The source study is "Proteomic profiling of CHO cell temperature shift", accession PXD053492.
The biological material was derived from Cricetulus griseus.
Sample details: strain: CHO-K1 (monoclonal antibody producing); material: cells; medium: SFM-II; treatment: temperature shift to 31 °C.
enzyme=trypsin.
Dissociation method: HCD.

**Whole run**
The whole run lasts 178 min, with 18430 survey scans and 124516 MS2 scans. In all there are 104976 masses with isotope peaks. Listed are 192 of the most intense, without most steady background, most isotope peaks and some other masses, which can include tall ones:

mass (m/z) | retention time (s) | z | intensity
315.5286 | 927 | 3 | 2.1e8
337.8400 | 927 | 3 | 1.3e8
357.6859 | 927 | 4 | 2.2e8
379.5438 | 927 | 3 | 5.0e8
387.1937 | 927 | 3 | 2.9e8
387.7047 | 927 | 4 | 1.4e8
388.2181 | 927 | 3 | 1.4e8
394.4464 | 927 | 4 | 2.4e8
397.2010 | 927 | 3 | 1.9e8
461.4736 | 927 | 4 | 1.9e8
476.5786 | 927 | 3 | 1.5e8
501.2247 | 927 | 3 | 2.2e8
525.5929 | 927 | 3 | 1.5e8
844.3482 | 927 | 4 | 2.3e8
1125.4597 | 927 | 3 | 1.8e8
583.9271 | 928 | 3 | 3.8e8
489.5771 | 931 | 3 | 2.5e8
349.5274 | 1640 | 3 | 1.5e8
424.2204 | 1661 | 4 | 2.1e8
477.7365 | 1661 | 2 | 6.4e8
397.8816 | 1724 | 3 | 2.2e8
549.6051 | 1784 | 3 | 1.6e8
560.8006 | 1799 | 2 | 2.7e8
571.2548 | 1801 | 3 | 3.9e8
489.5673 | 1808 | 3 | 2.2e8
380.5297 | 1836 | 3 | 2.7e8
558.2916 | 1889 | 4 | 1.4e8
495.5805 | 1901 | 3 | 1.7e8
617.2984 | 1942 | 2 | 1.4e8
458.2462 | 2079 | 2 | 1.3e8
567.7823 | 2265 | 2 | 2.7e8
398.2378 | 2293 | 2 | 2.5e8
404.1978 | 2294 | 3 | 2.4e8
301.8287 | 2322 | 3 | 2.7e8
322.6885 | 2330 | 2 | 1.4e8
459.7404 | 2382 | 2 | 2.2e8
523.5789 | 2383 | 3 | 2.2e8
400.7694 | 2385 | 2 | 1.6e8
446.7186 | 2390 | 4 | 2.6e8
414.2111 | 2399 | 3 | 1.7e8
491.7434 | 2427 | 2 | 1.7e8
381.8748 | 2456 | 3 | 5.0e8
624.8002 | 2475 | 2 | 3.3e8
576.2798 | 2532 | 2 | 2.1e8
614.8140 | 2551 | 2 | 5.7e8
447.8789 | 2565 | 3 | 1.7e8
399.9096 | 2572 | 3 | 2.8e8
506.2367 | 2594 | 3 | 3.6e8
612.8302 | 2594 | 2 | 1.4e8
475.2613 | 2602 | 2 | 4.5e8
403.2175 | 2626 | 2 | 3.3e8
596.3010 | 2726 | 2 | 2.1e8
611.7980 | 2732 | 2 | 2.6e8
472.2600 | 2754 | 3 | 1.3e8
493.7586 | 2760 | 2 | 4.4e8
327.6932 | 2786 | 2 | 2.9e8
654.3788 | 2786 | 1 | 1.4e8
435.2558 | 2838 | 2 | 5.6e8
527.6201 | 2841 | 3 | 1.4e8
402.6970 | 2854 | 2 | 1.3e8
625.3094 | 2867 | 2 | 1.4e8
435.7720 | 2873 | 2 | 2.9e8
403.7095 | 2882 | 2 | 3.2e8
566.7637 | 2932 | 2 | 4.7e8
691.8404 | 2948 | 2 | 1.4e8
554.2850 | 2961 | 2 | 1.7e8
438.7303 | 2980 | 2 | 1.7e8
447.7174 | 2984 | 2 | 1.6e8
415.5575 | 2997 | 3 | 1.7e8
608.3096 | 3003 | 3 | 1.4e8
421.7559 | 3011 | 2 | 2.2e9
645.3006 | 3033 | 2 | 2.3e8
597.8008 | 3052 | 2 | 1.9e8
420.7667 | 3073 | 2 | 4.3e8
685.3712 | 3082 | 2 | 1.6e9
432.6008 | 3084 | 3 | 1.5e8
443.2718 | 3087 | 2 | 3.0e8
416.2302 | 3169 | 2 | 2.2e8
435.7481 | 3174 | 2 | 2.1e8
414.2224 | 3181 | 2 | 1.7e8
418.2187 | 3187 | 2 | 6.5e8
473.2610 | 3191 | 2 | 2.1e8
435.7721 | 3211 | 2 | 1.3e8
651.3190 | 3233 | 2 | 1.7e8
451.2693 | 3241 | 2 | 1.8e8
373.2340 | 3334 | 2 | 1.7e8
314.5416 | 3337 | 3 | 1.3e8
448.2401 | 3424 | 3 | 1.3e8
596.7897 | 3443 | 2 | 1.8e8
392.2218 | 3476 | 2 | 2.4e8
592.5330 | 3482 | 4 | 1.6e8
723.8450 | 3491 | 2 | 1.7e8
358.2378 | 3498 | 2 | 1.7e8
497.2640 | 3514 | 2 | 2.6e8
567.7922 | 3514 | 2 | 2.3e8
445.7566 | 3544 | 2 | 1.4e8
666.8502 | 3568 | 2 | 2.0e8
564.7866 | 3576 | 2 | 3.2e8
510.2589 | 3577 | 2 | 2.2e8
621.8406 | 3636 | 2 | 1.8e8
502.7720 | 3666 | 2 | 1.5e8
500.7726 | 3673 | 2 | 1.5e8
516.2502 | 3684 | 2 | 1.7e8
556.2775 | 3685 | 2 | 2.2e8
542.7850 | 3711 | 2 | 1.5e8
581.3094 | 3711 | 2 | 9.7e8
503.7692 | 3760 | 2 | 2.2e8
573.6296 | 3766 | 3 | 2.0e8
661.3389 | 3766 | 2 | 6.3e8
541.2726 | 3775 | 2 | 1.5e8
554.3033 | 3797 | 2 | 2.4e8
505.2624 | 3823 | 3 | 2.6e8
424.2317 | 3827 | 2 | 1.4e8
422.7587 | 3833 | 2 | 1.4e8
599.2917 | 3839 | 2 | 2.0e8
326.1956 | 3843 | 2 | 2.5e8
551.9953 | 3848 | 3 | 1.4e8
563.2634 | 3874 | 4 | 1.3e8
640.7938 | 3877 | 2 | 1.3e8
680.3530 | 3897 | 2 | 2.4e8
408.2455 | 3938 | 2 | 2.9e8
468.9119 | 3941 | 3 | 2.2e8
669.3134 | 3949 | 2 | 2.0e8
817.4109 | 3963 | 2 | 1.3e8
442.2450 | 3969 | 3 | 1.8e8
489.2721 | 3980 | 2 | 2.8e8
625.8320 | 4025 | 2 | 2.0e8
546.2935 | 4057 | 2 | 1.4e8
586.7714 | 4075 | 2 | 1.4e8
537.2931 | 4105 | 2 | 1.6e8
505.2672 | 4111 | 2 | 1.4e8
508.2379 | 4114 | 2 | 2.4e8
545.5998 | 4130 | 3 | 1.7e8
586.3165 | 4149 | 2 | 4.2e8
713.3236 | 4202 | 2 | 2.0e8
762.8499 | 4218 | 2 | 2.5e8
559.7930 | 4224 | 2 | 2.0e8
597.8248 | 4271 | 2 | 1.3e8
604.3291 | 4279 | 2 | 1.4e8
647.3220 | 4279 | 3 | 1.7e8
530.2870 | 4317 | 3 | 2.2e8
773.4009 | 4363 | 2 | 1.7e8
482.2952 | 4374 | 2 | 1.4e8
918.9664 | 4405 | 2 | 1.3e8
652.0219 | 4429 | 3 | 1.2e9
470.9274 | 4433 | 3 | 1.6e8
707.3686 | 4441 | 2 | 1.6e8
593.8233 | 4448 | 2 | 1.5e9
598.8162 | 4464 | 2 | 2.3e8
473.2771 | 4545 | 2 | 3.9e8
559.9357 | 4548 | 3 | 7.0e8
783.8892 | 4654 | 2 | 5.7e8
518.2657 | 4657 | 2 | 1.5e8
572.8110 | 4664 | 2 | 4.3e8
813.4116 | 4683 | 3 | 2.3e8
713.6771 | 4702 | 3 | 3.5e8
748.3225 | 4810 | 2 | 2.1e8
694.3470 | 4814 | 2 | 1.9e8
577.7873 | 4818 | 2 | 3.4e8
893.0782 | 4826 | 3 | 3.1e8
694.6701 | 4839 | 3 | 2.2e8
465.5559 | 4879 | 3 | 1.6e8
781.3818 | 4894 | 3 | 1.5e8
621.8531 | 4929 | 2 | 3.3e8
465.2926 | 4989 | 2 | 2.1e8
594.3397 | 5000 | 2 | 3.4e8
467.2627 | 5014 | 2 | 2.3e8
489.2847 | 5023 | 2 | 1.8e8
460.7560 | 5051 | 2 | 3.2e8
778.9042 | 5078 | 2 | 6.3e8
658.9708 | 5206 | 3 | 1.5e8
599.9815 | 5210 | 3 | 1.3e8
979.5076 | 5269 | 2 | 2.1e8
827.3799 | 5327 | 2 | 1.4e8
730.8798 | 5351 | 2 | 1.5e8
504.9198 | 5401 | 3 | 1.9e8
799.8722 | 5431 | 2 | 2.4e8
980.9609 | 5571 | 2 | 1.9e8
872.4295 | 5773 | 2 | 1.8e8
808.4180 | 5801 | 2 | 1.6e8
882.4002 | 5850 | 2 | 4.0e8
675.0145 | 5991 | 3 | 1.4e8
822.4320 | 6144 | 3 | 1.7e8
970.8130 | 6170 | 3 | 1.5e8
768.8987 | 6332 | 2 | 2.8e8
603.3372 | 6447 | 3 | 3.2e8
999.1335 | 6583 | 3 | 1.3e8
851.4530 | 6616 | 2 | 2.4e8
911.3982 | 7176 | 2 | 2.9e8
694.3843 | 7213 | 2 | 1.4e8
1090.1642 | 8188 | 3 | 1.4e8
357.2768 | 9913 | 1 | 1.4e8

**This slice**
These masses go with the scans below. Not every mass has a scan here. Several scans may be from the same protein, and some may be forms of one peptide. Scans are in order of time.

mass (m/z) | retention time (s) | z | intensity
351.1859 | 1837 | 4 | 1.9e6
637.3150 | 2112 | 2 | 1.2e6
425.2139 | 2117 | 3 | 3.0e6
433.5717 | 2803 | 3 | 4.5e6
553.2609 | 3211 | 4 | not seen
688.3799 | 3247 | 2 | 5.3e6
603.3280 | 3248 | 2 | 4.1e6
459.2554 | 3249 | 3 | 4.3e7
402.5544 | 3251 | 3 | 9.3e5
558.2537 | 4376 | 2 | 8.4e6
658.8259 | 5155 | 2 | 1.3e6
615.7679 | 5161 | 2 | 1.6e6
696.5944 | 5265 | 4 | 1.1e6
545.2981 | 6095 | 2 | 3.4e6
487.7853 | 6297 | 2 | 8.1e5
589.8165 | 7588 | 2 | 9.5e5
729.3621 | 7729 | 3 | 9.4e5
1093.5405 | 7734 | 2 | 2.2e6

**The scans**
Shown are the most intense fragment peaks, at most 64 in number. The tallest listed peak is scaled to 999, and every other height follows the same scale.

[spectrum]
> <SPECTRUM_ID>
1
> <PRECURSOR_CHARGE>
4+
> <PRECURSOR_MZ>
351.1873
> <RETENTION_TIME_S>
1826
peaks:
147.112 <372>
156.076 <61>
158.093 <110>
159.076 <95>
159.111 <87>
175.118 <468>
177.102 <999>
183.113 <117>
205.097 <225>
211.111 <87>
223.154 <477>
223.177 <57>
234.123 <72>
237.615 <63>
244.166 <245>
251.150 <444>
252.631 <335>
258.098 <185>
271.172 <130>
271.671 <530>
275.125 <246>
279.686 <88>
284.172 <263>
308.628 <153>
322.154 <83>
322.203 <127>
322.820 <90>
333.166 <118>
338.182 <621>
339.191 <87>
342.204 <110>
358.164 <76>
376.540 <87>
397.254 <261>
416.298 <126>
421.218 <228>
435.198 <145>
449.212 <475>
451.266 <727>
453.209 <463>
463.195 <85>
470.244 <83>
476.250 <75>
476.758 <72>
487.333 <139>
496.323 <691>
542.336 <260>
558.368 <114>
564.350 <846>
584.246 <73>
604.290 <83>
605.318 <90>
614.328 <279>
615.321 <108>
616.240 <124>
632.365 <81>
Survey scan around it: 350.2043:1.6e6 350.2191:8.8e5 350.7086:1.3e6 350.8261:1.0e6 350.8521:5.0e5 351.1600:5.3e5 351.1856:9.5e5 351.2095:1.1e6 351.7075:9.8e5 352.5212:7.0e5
Peptide matches:
1. HHPEDVEAALRK 0.90
Annotation: y8(2+) at 451.266 | y1 at 147.112 | b2 at 275.125 | b5(2+) at 308.628 | y4 at 487.333 | y5-NH3(2+) at 271.172 | y3 at 416.298 | b5 at 616.240 | y5 at 558.368 | y5(2+) at 279.686 | y10(3+) at 376.540 | b6(2+) at 358.164

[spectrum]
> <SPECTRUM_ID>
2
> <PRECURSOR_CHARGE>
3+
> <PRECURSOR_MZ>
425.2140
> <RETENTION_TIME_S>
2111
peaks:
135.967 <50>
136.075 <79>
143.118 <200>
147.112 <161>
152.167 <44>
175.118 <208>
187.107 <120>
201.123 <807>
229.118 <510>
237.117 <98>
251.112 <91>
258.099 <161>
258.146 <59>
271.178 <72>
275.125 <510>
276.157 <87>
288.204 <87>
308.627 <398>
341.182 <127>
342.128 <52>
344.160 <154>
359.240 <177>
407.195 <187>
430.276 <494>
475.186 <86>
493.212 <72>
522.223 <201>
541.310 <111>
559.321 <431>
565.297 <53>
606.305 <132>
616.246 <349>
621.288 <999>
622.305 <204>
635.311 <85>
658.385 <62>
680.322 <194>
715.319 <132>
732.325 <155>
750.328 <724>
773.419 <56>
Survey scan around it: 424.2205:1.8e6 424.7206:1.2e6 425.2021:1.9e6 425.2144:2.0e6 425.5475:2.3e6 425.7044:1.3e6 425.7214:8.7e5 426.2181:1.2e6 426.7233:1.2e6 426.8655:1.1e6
Relative to scan 1, the neutral mass is about 128.10 Da lighter. Recurring here: that scan's b2, b5 and b5(2+). Shifted by that mass: that scan's y3 to 288.204 (y2 here), y4 to 359.240 (y3 here), y5 to 430.276 (y4 here).
Peptide matches:
1. HHPEDVEAALR 0.99
Annotation: b2 at 275.125 | y4 at 430.276 | y5 at 559.321 | b5(2+) at 308.627 | b5 at 616.246 | y1 at 175.118 | y3 at 359.240 | b6 at 715.319 | y5-H2O at 541.310 | b4(2+) at 251.112 | y2 at 288.204 | y2-NH3 at 271.178 | y6 at 658.385 | y7 at 773.419 | internal PED at 342.128
Further peaks fit a co-eluting peptide: VEVDMEK (2+, m/z 425.20): y1 at 147.112 | b2 at 229.118 | y2 at 276.157 | y3 at 407.195 | y4 at 522.223 | y5 at 621.288 | y6 at 750.328

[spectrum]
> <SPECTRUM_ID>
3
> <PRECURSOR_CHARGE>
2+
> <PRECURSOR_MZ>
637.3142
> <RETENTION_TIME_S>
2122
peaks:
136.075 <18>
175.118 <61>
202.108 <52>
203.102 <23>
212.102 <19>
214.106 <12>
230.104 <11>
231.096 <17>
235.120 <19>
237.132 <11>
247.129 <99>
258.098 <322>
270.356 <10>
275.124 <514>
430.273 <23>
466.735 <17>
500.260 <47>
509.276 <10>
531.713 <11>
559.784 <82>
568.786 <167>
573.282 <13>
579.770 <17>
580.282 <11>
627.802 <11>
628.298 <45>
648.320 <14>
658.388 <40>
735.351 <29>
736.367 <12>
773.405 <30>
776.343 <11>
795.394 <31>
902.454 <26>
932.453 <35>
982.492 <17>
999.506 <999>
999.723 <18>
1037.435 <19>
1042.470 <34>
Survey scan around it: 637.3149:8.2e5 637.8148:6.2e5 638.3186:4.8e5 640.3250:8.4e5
Same neutral mass as scan 2, in a different charge state and at about the same time. The peaks in common include scan 2's b2, y1, y4, y6 and y7.
Peptide matches:
1. HHPEDVEAALR 0.99
Annotation: y9 at 999.506 | b2 at 275.124 | y10(2+) at 568.786 | a2 at 247.129 | y10-H2O(2+) at 559.784 | y1 at 175.118 | y9(2+) at 500.260 | y6 at 658.388 | y7 at 773.405 | y8 at 902.454 | y4 at 430.273 | internal HP at 235.120 | y9-NH3 at 982.492

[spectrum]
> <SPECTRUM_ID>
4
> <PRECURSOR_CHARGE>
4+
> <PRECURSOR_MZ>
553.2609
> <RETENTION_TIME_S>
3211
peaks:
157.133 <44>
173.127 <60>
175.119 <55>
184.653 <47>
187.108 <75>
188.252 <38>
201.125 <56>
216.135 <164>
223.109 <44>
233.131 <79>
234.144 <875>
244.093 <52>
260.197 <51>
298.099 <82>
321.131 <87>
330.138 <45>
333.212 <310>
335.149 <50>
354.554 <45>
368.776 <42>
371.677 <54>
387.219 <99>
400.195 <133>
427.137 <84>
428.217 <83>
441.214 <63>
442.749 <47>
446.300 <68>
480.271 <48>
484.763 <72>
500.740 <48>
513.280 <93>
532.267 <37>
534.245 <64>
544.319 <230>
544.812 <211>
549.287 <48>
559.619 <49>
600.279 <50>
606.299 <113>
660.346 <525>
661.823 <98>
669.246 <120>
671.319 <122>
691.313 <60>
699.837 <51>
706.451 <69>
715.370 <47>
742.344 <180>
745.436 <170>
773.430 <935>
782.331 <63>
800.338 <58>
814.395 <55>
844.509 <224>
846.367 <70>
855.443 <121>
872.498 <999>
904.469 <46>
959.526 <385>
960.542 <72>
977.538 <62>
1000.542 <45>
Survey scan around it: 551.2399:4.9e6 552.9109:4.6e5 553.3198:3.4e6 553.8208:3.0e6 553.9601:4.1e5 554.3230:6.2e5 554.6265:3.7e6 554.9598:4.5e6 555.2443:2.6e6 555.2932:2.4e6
Peptide matches:
1. EC[+57.0215]HPYLAQNELIAHC[+57.0215]QAR 0.90
Annotation: y6 at 742.344 | b5-H2O at 669.246 | y10(2+) at 606.299 | y11-NH3(2+) at 661.823 | b3 at 427.137 | y7(2+) at 428.217 | y8(2+) at 484.763 | y4 at 534.245 | b6-H2O at 782.331 | b6 at 800.338 | y1 at 175.119 | y6(2+) at 371.677 | y9(2+) at 549.287

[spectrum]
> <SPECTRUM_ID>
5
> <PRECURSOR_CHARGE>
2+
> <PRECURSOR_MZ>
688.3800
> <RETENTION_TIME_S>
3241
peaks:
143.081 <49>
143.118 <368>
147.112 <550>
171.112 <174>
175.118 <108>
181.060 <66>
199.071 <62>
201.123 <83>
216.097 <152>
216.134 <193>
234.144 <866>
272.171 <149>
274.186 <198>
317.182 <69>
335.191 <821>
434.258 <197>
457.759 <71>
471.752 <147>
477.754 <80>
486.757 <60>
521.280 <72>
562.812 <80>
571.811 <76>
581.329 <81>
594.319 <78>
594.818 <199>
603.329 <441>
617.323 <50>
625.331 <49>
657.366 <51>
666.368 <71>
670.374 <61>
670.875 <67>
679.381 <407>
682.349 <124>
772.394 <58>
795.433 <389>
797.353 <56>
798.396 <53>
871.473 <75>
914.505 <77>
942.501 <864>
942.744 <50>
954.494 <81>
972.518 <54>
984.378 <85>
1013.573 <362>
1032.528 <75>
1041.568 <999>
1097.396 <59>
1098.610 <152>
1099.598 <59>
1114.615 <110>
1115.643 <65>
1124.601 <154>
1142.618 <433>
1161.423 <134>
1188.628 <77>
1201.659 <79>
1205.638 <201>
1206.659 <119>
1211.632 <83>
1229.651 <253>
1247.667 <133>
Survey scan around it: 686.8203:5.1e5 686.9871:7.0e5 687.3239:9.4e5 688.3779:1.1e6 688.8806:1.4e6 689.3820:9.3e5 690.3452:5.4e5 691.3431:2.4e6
Peptide matches:
1. AVPREELFVTSK 0.99
Annotation: b9 at 1041.568 | y2 at 234.144 | b8 at 942.501 | y3 at 335.191 | y1 at 147.112 | y10(2+) at 603.329 | b10 at 1142.618 | p-H2O(2+) at 679.381 | b7 at 795.433 | a2 at 143.118 | a9 at 1013.573 | b11 at 1229.651 | y10 at 1205.638 | y10-NH3(2+) at 594.818 | y4 at 434.258 | y2-H2O at 216.134 | b2 at 171.112 | b10-H2O at 1124.601 | b8(2+) at 471.752 | b6 at 682.349 | a10 at 1114.615 | internal VT at 201.123 | b11-H2O at 1211.632 | y5 at 581.329 | b10-H2O(2+) at 562.812 | a11 at 1201.659 | y10-H2O(2+) at 594.319 | a8 at 914.505 | y10-NH3 at 1188.628 | b10(2+) at 571.811 | y3-H2O at 317.182 | internal PREELF at 772.394 | internal PREEL at 625.331

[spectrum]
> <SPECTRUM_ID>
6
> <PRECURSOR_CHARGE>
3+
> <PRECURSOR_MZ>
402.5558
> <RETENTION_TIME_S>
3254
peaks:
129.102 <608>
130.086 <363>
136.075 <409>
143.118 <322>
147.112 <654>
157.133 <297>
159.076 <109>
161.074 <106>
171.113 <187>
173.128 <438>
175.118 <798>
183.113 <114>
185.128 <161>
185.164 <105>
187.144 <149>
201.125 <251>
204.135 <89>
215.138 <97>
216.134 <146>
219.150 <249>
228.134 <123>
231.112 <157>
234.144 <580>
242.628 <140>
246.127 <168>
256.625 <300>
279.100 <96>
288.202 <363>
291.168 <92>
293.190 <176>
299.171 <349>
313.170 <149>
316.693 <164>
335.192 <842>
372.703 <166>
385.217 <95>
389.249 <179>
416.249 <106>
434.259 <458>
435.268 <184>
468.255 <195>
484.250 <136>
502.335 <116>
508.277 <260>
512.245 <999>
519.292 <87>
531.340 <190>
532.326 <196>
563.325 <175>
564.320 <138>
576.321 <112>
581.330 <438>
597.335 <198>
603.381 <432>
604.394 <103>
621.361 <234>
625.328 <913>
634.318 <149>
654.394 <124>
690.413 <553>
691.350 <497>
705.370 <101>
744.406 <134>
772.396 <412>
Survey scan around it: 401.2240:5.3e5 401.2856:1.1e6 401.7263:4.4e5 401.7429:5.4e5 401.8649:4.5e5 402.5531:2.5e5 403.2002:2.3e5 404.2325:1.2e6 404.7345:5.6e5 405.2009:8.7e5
Relative to scan 5, this peptide measures about 170.10 Da lighter. Recurring here: that scan's y1, y2, y3, y4 and y5. Moved by the same mass: scan 5's b6 to 512.245 (b4 here), b7 to 625.328 (b5 here), b8 to 772.396 (b6 here).
Peptide matches:
1. PREELFVTSK 0.99
Annotation: b4 at 512.245 | b5 at 625.328 | y3 at 335.192 | y1 at 147.112 | y1-H2O at 129.102 | y2 at 234.144 | y4 at 434.259 | y5 at 581.330 | b6 at 772.396 | y1-NH3 at 130.086 | b4(2+) at 256.625 | a5 at 597.335 | b5(2+) at 313.170 | y2-H2O at 216.134 | a4 at 484.250 | a6 at 744.406 | y4-H2O at 416.249 | y5(2+) at 291.168

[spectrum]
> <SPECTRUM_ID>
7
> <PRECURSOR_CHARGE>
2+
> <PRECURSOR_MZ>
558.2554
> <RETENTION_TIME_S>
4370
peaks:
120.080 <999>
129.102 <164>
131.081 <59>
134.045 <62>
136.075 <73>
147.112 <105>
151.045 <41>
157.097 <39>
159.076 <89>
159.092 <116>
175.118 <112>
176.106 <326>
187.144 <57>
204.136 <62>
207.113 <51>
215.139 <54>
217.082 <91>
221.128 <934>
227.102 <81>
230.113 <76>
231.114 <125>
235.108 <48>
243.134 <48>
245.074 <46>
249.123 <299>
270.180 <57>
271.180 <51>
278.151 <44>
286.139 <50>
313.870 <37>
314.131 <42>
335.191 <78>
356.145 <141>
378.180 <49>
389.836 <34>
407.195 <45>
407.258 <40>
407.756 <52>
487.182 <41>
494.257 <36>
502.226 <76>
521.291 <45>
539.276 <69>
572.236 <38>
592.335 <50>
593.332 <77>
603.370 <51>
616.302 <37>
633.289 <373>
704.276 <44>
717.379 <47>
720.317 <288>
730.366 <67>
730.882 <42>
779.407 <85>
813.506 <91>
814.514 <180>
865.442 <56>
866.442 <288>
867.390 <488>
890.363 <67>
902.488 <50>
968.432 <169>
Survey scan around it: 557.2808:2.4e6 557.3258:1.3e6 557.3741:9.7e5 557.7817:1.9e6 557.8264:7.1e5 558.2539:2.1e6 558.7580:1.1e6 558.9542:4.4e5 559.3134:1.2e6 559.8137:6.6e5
Peptide matches:
1. FTFSPEEMK 0.99
Annotation: immonium F at 120.080 | a2 at 221.128 | y7 at 867.390 | y5 at 633.289 | b2 at 249.123 | y6 at 720.317 | y8 at 968.432 | y1-H2O at 129.102 | internal PEE at 356.145 | b2-H2O at 231.114 | y1 at 147.112 | internal PE at 227.102 | internal FS-CO at 207.113 | b3-H2O at 378.180 | internal FS at 235.108 | y3 at 407.195 | y2 at 278.151 | internal SPE at 314.131 | internal PEEM at 487.182

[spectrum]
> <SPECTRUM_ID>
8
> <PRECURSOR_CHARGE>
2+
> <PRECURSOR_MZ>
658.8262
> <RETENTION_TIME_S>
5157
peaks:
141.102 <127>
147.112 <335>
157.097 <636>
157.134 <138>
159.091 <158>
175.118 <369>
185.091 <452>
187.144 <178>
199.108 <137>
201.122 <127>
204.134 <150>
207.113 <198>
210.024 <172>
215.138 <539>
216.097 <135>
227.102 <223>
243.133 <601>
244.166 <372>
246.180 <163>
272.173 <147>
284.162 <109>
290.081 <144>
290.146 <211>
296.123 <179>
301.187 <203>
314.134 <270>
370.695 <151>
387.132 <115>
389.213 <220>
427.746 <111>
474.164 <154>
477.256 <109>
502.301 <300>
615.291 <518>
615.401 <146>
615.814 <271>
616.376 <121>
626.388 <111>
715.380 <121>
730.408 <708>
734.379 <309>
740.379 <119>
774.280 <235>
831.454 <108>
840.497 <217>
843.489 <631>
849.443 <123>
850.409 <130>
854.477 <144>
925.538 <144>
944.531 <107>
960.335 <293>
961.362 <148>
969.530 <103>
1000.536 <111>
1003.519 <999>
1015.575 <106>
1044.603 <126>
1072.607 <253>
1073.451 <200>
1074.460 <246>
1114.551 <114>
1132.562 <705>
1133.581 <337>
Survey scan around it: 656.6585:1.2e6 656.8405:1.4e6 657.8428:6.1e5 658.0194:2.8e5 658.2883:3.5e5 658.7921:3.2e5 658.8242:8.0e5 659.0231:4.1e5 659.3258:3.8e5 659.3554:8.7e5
Peptide matches:
1. SPEC[+57.0215]LDLLVDR 0.99
Annotation: y8 at 1003.519 | y6 at 730.408 | y9 at 1132.562 | a2 at 157.097 | y7 at 843.489 | b2 at 185.091 | y1 at 175.118 | y4 at 502.301 | b3 at 314.134 | y3 at 389.213 | y2 at 290.146 | b3-H2O at 296.123 | b4 at 474.164 | internal PEC[+57.0215] at 387.132 | y9-H2O at 1114.551

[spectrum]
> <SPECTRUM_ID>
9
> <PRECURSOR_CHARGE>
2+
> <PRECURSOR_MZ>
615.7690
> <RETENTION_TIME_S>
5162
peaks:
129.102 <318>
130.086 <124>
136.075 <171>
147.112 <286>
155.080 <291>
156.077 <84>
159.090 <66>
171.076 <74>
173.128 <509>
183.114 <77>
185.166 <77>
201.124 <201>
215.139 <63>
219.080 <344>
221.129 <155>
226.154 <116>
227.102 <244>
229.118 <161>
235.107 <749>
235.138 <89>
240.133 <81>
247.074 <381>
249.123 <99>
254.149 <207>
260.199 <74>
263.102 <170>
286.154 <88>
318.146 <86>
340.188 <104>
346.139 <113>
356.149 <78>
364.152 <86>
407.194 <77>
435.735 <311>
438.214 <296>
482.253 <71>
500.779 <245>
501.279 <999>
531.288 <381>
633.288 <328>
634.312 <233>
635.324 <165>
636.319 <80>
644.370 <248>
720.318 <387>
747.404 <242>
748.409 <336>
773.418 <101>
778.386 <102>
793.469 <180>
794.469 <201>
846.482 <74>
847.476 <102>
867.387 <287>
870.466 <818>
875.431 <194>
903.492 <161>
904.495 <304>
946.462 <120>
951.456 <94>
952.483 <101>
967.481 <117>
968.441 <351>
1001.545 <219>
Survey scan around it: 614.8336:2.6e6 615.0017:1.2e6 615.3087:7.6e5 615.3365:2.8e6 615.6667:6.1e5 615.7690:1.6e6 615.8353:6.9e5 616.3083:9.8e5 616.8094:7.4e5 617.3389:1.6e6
Relative to scan 7, the neutral mass is about 115.03 Da heavier. Shared peaks include scan 7's y1, y3, y5, y6, y7 and y8. Shifted by that mass: that scan's b2 to 364.152 (b3 here).
Peptide matches:
1. DFTFSPEEMK 0.99
Annotation: a2 at 235.107 | y6 at 720.318 | y8 at 968.441 | y5 at 633.288 | y1-H2O at 129.102 | y7 at 867.387 | y1 at 147.112 | b2 at 263.102 | y1-NH3 at 130.086 | b3-H2O at 346.139 | b3 at 364.152 | y3 at 407.194

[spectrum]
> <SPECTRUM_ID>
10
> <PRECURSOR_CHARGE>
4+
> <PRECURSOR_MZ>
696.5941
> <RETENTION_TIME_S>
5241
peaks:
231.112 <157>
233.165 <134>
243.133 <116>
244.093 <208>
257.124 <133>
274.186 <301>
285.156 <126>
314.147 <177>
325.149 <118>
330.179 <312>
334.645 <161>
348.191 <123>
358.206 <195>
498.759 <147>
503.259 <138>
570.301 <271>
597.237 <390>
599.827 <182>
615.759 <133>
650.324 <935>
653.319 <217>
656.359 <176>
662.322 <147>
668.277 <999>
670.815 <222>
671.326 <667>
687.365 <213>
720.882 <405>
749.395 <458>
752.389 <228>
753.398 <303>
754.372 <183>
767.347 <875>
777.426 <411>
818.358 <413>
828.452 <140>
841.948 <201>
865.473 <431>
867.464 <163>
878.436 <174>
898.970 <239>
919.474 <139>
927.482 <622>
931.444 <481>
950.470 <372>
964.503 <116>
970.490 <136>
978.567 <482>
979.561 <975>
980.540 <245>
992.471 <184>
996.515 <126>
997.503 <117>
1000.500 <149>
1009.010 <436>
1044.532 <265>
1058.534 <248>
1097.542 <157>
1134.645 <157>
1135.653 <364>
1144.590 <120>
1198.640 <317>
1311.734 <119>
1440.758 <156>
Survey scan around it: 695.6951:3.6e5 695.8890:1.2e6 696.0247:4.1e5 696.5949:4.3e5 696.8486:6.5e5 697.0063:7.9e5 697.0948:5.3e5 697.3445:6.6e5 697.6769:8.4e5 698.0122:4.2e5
Peptide matches:
1. HIDC[+57.0215]AAVYGNEIEIGEALKENVGPGK 0.99
Annotation: b6 at 668.277 | b7 at 767.347 | y18(2+) at 927.482 | y19(2+) at 1009.010 | y15(2+) at 777.426 | y14(2+) at 720.882 | b5 at 597.237 | y12 at 1198.640 | y22(3+) at 753.398 | y20(2+) at 1058.534 | y17(2+) at 898.970 | y16(2+) at 841.948 | y4 at 358.206 | y12(2+) at 599.827 | y13(2+) at 656.359 | b6(2+) at 334.645 | y14 at 1440.758 | y19-NH3(2+) at 1000.500 | y8 at 828.452 | b11(2+) at 615.759 | y13 at 1311.734

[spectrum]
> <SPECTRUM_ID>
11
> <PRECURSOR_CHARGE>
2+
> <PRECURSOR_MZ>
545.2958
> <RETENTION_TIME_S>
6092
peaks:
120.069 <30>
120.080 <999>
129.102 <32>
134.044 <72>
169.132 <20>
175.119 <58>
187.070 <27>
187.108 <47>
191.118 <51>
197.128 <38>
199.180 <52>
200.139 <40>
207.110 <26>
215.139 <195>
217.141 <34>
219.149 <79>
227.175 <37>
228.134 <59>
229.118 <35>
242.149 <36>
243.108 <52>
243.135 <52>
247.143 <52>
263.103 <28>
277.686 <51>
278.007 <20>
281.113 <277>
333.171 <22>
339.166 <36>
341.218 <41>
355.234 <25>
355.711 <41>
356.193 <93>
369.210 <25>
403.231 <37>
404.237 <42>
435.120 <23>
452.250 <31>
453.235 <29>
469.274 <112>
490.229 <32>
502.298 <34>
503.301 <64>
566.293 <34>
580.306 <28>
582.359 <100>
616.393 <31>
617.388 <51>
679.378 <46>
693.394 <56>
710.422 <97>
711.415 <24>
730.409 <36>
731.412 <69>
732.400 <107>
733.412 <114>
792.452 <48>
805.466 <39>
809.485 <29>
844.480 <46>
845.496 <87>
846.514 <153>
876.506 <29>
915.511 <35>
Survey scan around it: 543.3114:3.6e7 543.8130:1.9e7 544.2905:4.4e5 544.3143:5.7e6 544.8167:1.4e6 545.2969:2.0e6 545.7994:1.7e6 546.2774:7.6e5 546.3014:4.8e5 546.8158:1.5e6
Peptide matches:
1. ILQNIQVFD 0.99
Annotation: immonium F at 120.080 | y2 at 281.113 | b4 at 469.274 | b5 at 582.359 | b6 at 710.422 | internal LQN at 356.193 | internal VF-CO at 219.149 | y1 at 134.044 | internal NI at 228.134 | b6-NH3 at 693.394 | internal VF at 247.143 | a2 at 199.180 | internal QN at 243.108 | b7-NH3 at 792.452 | internal IQV at 341.218 | internal NI-CO at 200.139 | b2 at 227.175 | internal LQ at 242.149 | y4-H2O at 490.229 | b4-NH3 at 452.250 | b7 at 809.485 | y2-H2O at 263.103 | b3 at 355.234

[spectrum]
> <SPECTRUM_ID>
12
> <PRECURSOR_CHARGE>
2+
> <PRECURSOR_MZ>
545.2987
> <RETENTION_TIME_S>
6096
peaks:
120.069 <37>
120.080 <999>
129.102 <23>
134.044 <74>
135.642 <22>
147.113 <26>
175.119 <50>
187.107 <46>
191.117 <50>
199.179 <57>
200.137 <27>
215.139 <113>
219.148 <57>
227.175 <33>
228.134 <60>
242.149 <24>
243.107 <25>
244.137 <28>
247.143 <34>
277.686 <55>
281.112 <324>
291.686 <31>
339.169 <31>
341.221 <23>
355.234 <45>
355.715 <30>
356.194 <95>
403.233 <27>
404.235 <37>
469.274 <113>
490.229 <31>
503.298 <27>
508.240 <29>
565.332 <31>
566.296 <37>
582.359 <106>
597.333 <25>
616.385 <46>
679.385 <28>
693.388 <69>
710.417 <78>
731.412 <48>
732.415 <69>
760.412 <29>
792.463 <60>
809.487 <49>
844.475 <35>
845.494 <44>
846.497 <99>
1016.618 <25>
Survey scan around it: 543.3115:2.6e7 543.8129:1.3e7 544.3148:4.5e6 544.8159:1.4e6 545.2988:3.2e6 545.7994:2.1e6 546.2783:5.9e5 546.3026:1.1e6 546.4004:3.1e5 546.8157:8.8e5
The same precursor as scan 11 and at about the same time. The peaks in common include scan 11's b2, b3, b4, b5, b6, b7, y1 and y2.
Peptide matches:
1. ILQNIQVFD 0.99
Annotation: immonium F at 120.080 | y2 at 281.112 | b4 at 469.274 | b5 at 582.359 | internal LQN at 356.194 | b6 at 710.417 | y1 at 134.044 | b6-NH3 at 693.388 | b7-NH3 at 792.463 | internal NI at 228.134 | internal VF-CO at 219.148 | a2 at 199.179 | b7 at 809.487 | b3 at 355.234 | internal VF at 247.143 | b2 at 227.175 | y4-H2O at 490.229 | b5-NH3 at 565.332 | y4 at 508.240 | internal NI-CO at 200.137 | internal QN at 243.107 | internal LQ at 242.149

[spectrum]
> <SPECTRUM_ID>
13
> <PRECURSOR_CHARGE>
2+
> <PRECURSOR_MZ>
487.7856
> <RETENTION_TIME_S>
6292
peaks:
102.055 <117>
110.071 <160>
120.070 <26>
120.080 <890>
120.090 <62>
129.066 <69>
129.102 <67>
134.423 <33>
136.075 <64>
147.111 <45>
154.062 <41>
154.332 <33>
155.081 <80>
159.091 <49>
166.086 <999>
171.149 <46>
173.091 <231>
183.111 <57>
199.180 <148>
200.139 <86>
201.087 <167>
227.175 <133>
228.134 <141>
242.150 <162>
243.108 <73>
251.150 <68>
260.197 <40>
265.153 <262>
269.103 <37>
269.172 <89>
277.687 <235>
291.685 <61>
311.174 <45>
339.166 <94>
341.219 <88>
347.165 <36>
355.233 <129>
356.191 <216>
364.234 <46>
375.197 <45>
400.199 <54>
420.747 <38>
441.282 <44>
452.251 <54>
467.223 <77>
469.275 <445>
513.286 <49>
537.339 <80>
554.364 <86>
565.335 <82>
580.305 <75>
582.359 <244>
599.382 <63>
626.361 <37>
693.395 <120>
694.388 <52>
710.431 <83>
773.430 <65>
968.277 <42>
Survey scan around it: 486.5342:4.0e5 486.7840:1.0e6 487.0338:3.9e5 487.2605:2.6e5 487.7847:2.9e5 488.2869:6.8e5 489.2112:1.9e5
Compared with scan 11, the neutral mass is about 115.02 Da lighter. Recurring here: that scan's b2, b3, b4 and b5.
Peptide matches:
1. ILQNIQVF 0.99
Annotation: y1 at 166.086 | immonium F at 120.080 | b4 at 469.275 | y2 at 265.153 | b5 at 582.359 | internal LQN at 356.191 | internal LQ at 242.150 | a2 at 199.180 | internal NI at 228.134 | b2 at 227.175 | b3 at 355.233 | b6-NH3 at 693.395 | internal IQV at 341.219 | internal NI-CO at 200.139 | a5 at 554.364 | b5-NH3 at 565.335 | internal QN at 243.108 | b4-NH3 at 452.251 | a4 at 441.282

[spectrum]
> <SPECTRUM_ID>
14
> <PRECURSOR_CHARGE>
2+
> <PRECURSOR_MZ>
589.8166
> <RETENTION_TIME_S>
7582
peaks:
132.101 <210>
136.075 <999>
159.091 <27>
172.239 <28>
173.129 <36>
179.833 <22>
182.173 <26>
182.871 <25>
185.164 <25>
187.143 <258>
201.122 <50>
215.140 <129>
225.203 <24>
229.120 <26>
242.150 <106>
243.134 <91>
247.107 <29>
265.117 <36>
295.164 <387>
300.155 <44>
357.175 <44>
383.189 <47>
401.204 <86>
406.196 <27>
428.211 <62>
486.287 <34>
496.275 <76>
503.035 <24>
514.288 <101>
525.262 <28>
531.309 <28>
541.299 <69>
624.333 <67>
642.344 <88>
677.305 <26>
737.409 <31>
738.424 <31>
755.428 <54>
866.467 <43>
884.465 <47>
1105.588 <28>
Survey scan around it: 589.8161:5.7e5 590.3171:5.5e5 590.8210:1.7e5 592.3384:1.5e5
Peptide matches:
1. TLADLQLEYL 0.99
Annotation: immonium Y at 136.075 | y2 at 295.164 | a2 at 187.143 | y1 at 132.101 | b2 at 215.140 | internal LQ at 242.150 | b5 at 514.288 | internal LE at 243.134 | b6 at 642.344 | b4 at 401.204 | b5-H2O at 496.275 | b6-H2O at 624.333 | internal ADLQ at 428.211 | b7 at 755.428 | internal DL-CO at 201.122 | b8 at 884.465 | b4-H2O at 383.189 | internal LAD at 300.155 | internal DLQ at 357.175 | b8-H2O at 866.467 | a5 at 486.287 | b7-H2O at 737.409 | y3-H2O at 406.196 | internal DL at 229.120

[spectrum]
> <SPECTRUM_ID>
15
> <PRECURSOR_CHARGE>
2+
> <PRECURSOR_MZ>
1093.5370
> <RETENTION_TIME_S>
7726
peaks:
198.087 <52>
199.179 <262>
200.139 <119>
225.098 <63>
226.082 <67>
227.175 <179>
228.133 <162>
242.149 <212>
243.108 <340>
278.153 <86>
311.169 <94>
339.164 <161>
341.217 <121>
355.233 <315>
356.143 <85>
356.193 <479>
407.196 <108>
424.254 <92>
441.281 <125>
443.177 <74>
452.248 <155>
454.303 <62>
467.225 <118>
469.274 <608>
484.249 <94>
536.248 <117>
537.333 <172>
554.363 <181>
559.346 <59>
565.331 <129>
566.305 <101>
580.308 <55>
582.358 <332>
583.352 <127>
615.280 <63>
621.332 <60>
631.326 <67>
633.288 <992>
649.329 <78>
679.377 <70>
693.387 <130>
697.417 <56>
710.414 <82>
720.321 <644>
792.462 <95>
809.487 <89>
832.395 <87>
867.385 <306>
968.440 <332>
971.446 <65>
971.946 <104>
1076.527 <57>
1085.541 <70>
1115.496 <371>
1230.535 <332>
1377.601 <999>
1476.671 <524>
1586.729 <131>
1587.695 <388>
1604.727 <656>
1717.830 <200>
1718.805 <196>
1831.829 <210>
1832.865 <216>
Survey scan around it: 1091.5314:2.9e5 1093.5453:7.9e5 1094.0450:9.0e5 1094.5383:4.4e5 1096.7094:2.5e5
Relative to scan 9, this peptide measures about 955.54 Da heavier. The peaks in common include scan 9's y3, y5, y6, y7 and y8.
Peptide matches:
1. ILQNIQVFDFTFSPEEMK 0.99
Annotation: y11 at 1377.601 | y5 at 633.288 | y13 at 1604.727 | y6 at 720.321 | b4 at 469.274 | y12 at 1476.671 | internal LQN at 356.193 | y13-NH3 at 1587.695 | y9 at 1115.496 | internal QN at 243.108 | y8 at 968.440 | b5 at 582.358 | y10 at 1230.535 | b3 at 355.233 | y7 at 867.385 | a2 at 199.179 | internal LQ at 242.149 | y15 at 1831.829 | y14 at 1717.830 | a5 at 554.363 | b2 at 227.175 | internal NI at 228.133 | b4-NH3 at 452.248 | y13-H2O at 1586.729 | b6-NH3 at 693.387 | b5-NH3 at 565.331 | a4 at 441.281 | internal IQV at 341.217 | internal NI-CO at 200.139 | y3 at 407.196 | y16-NH3(2+) at 971.946 | b7-NH3 at 792.462 | internal QNIQ at 484.249 | b7 at 809.487 | y2 at 278.153 | internal PEE at 356.143 | b6 at 710.414 | internal SPEE at 443.177 | y16-H2O(2+) at 971.446 | y5-H2O at 615.280

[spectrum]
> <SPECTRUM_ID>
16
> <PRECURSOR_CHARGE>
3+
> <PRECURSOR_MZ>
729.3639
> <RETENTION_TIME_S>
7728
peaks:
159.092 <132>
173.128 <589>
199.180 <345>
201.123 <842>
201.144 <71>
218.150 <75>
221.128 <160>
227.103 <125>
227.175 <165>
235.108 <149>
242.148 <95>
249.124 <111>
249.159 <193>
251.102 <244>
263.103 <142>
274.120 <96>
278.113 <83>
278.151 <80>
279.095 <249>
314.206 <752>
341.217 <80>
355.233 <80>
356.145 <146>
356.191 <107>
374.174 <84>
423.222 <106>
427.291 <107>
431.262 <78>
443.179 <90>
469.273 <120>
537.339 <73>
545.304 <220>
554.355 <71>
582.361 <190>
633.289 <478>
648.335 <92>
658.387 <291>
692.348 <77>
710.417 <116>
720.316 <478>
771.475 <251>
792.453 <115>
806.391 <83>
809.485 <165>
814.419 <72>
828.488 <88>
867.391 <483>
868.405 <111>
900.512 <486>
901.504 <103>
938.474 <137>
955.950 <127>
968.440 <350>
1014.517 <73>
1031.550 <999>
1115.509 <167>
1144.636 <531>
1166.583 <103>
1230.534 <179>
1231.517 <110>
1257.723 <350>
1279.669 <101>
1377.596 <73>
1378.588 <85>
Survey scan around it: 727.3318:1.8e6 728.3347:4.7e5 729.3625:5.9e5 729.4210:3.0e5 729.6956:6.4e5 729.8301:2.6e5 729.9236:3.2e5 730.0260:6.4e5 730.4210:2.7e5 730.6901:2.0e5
The same neutral mass as scan 15, in a different charge state and at about the same time. Recurring here: that scan's y2, y5, y6, y7, y8, y9, y10 and y11.
Peptide matches:
1. ILQNIQVFDFTFSPEEMK 0.99
Annotation: y7 at 867.391 | y5 at 633.289 | y6 at 720.316 | y8 at 968.440 | a2 at 199.180 | b5 at 582.361 | y10 at 1230.534 | y9 at 1115.509 | b7 at 809.485 | b2 at 227.175 | internal PEE at 356.145 | b4 at 469.273 | b6 at 710.417 | b7-NH3 at 792.453 | internal LQN at 356.191 | internal SPEE at 443.179 | y11 isotope at 1378.588 | internal IQV at 341.217 | y2 at 278.151 | b3 at 355.233 | y11 at 1377.596
Further peaks fit a co-eluting peptide: TVLIMELINNVAK (2+, m/z 729.42): b2 at 201.123 | y2 at 218.150 | b3 at 314.206 | b4 at 427.291 | y4 at 431.262 | y5 at 545.304 | y6 at 658.387 | y7 at 771.475 | y8 at 900.512 | y9 at 1031.550 | y10 at 1144.636 | y11 at 1257.723

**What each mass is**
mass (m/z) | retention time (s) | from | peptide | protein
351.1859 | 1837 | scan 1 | HHPEDVEAALRK | AKR1A1
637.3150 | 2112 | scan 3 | HHPEDVEAALR | AKR1A1
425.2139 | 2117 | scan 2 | HHPEDVEAALR | AKR1A1
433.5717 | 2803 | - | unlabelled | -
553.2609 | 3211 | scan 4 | EC[+57.0215]HPYLAQNELIAHC[+57.0215]QAR | AKR1A1
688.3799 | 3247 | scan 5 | AVPREELFVTSK | AKR1A1
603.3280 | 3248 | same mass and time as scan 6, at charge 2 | PREELFVTSK | AKR1A1
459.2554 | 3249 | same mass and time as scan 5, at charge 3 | AVPREELFVTSK | AKR1A1
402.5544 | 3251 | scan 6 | PREELFVTSK | AKR1A1
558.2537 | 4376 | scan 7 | FTFSPEEMK | AKR1A1
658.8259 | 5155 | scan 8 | SPEC[+57.0215]LDLLVDR | Nfkb2
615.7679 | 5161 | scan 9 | DFTFSPEEMK | AKR1A1
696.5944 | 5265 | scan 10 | HIDC[+57.0215]AAVYGNEIEIGEALKENVGPGK | AKR1A1
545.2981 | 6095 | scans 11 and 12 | ILQNIQVFD | AKR1A1
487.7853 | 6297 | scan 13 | ILQNIQVF | AKR1A1
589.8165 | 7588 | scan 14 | TLADLQLEYL | AKR1A1
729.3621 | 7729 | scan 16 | ILQNIQVFDFTFSPEEMK | AKR1A1
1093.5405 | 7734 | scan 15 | ILQNIQVFDFTFSPEEMK | AKR1A1

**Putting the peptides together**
- Scans 1, 2, 3, 4, 5, 6, 7, 9, 10, 11, 12, 13, 14, 15 and 16: 12 peptides of Aldo-keto reductase family 1 member A1 (AKR1A1, O70473). These scans cover residues 42-79, 85-106, 185-202 and 269-286 of its 324 residues.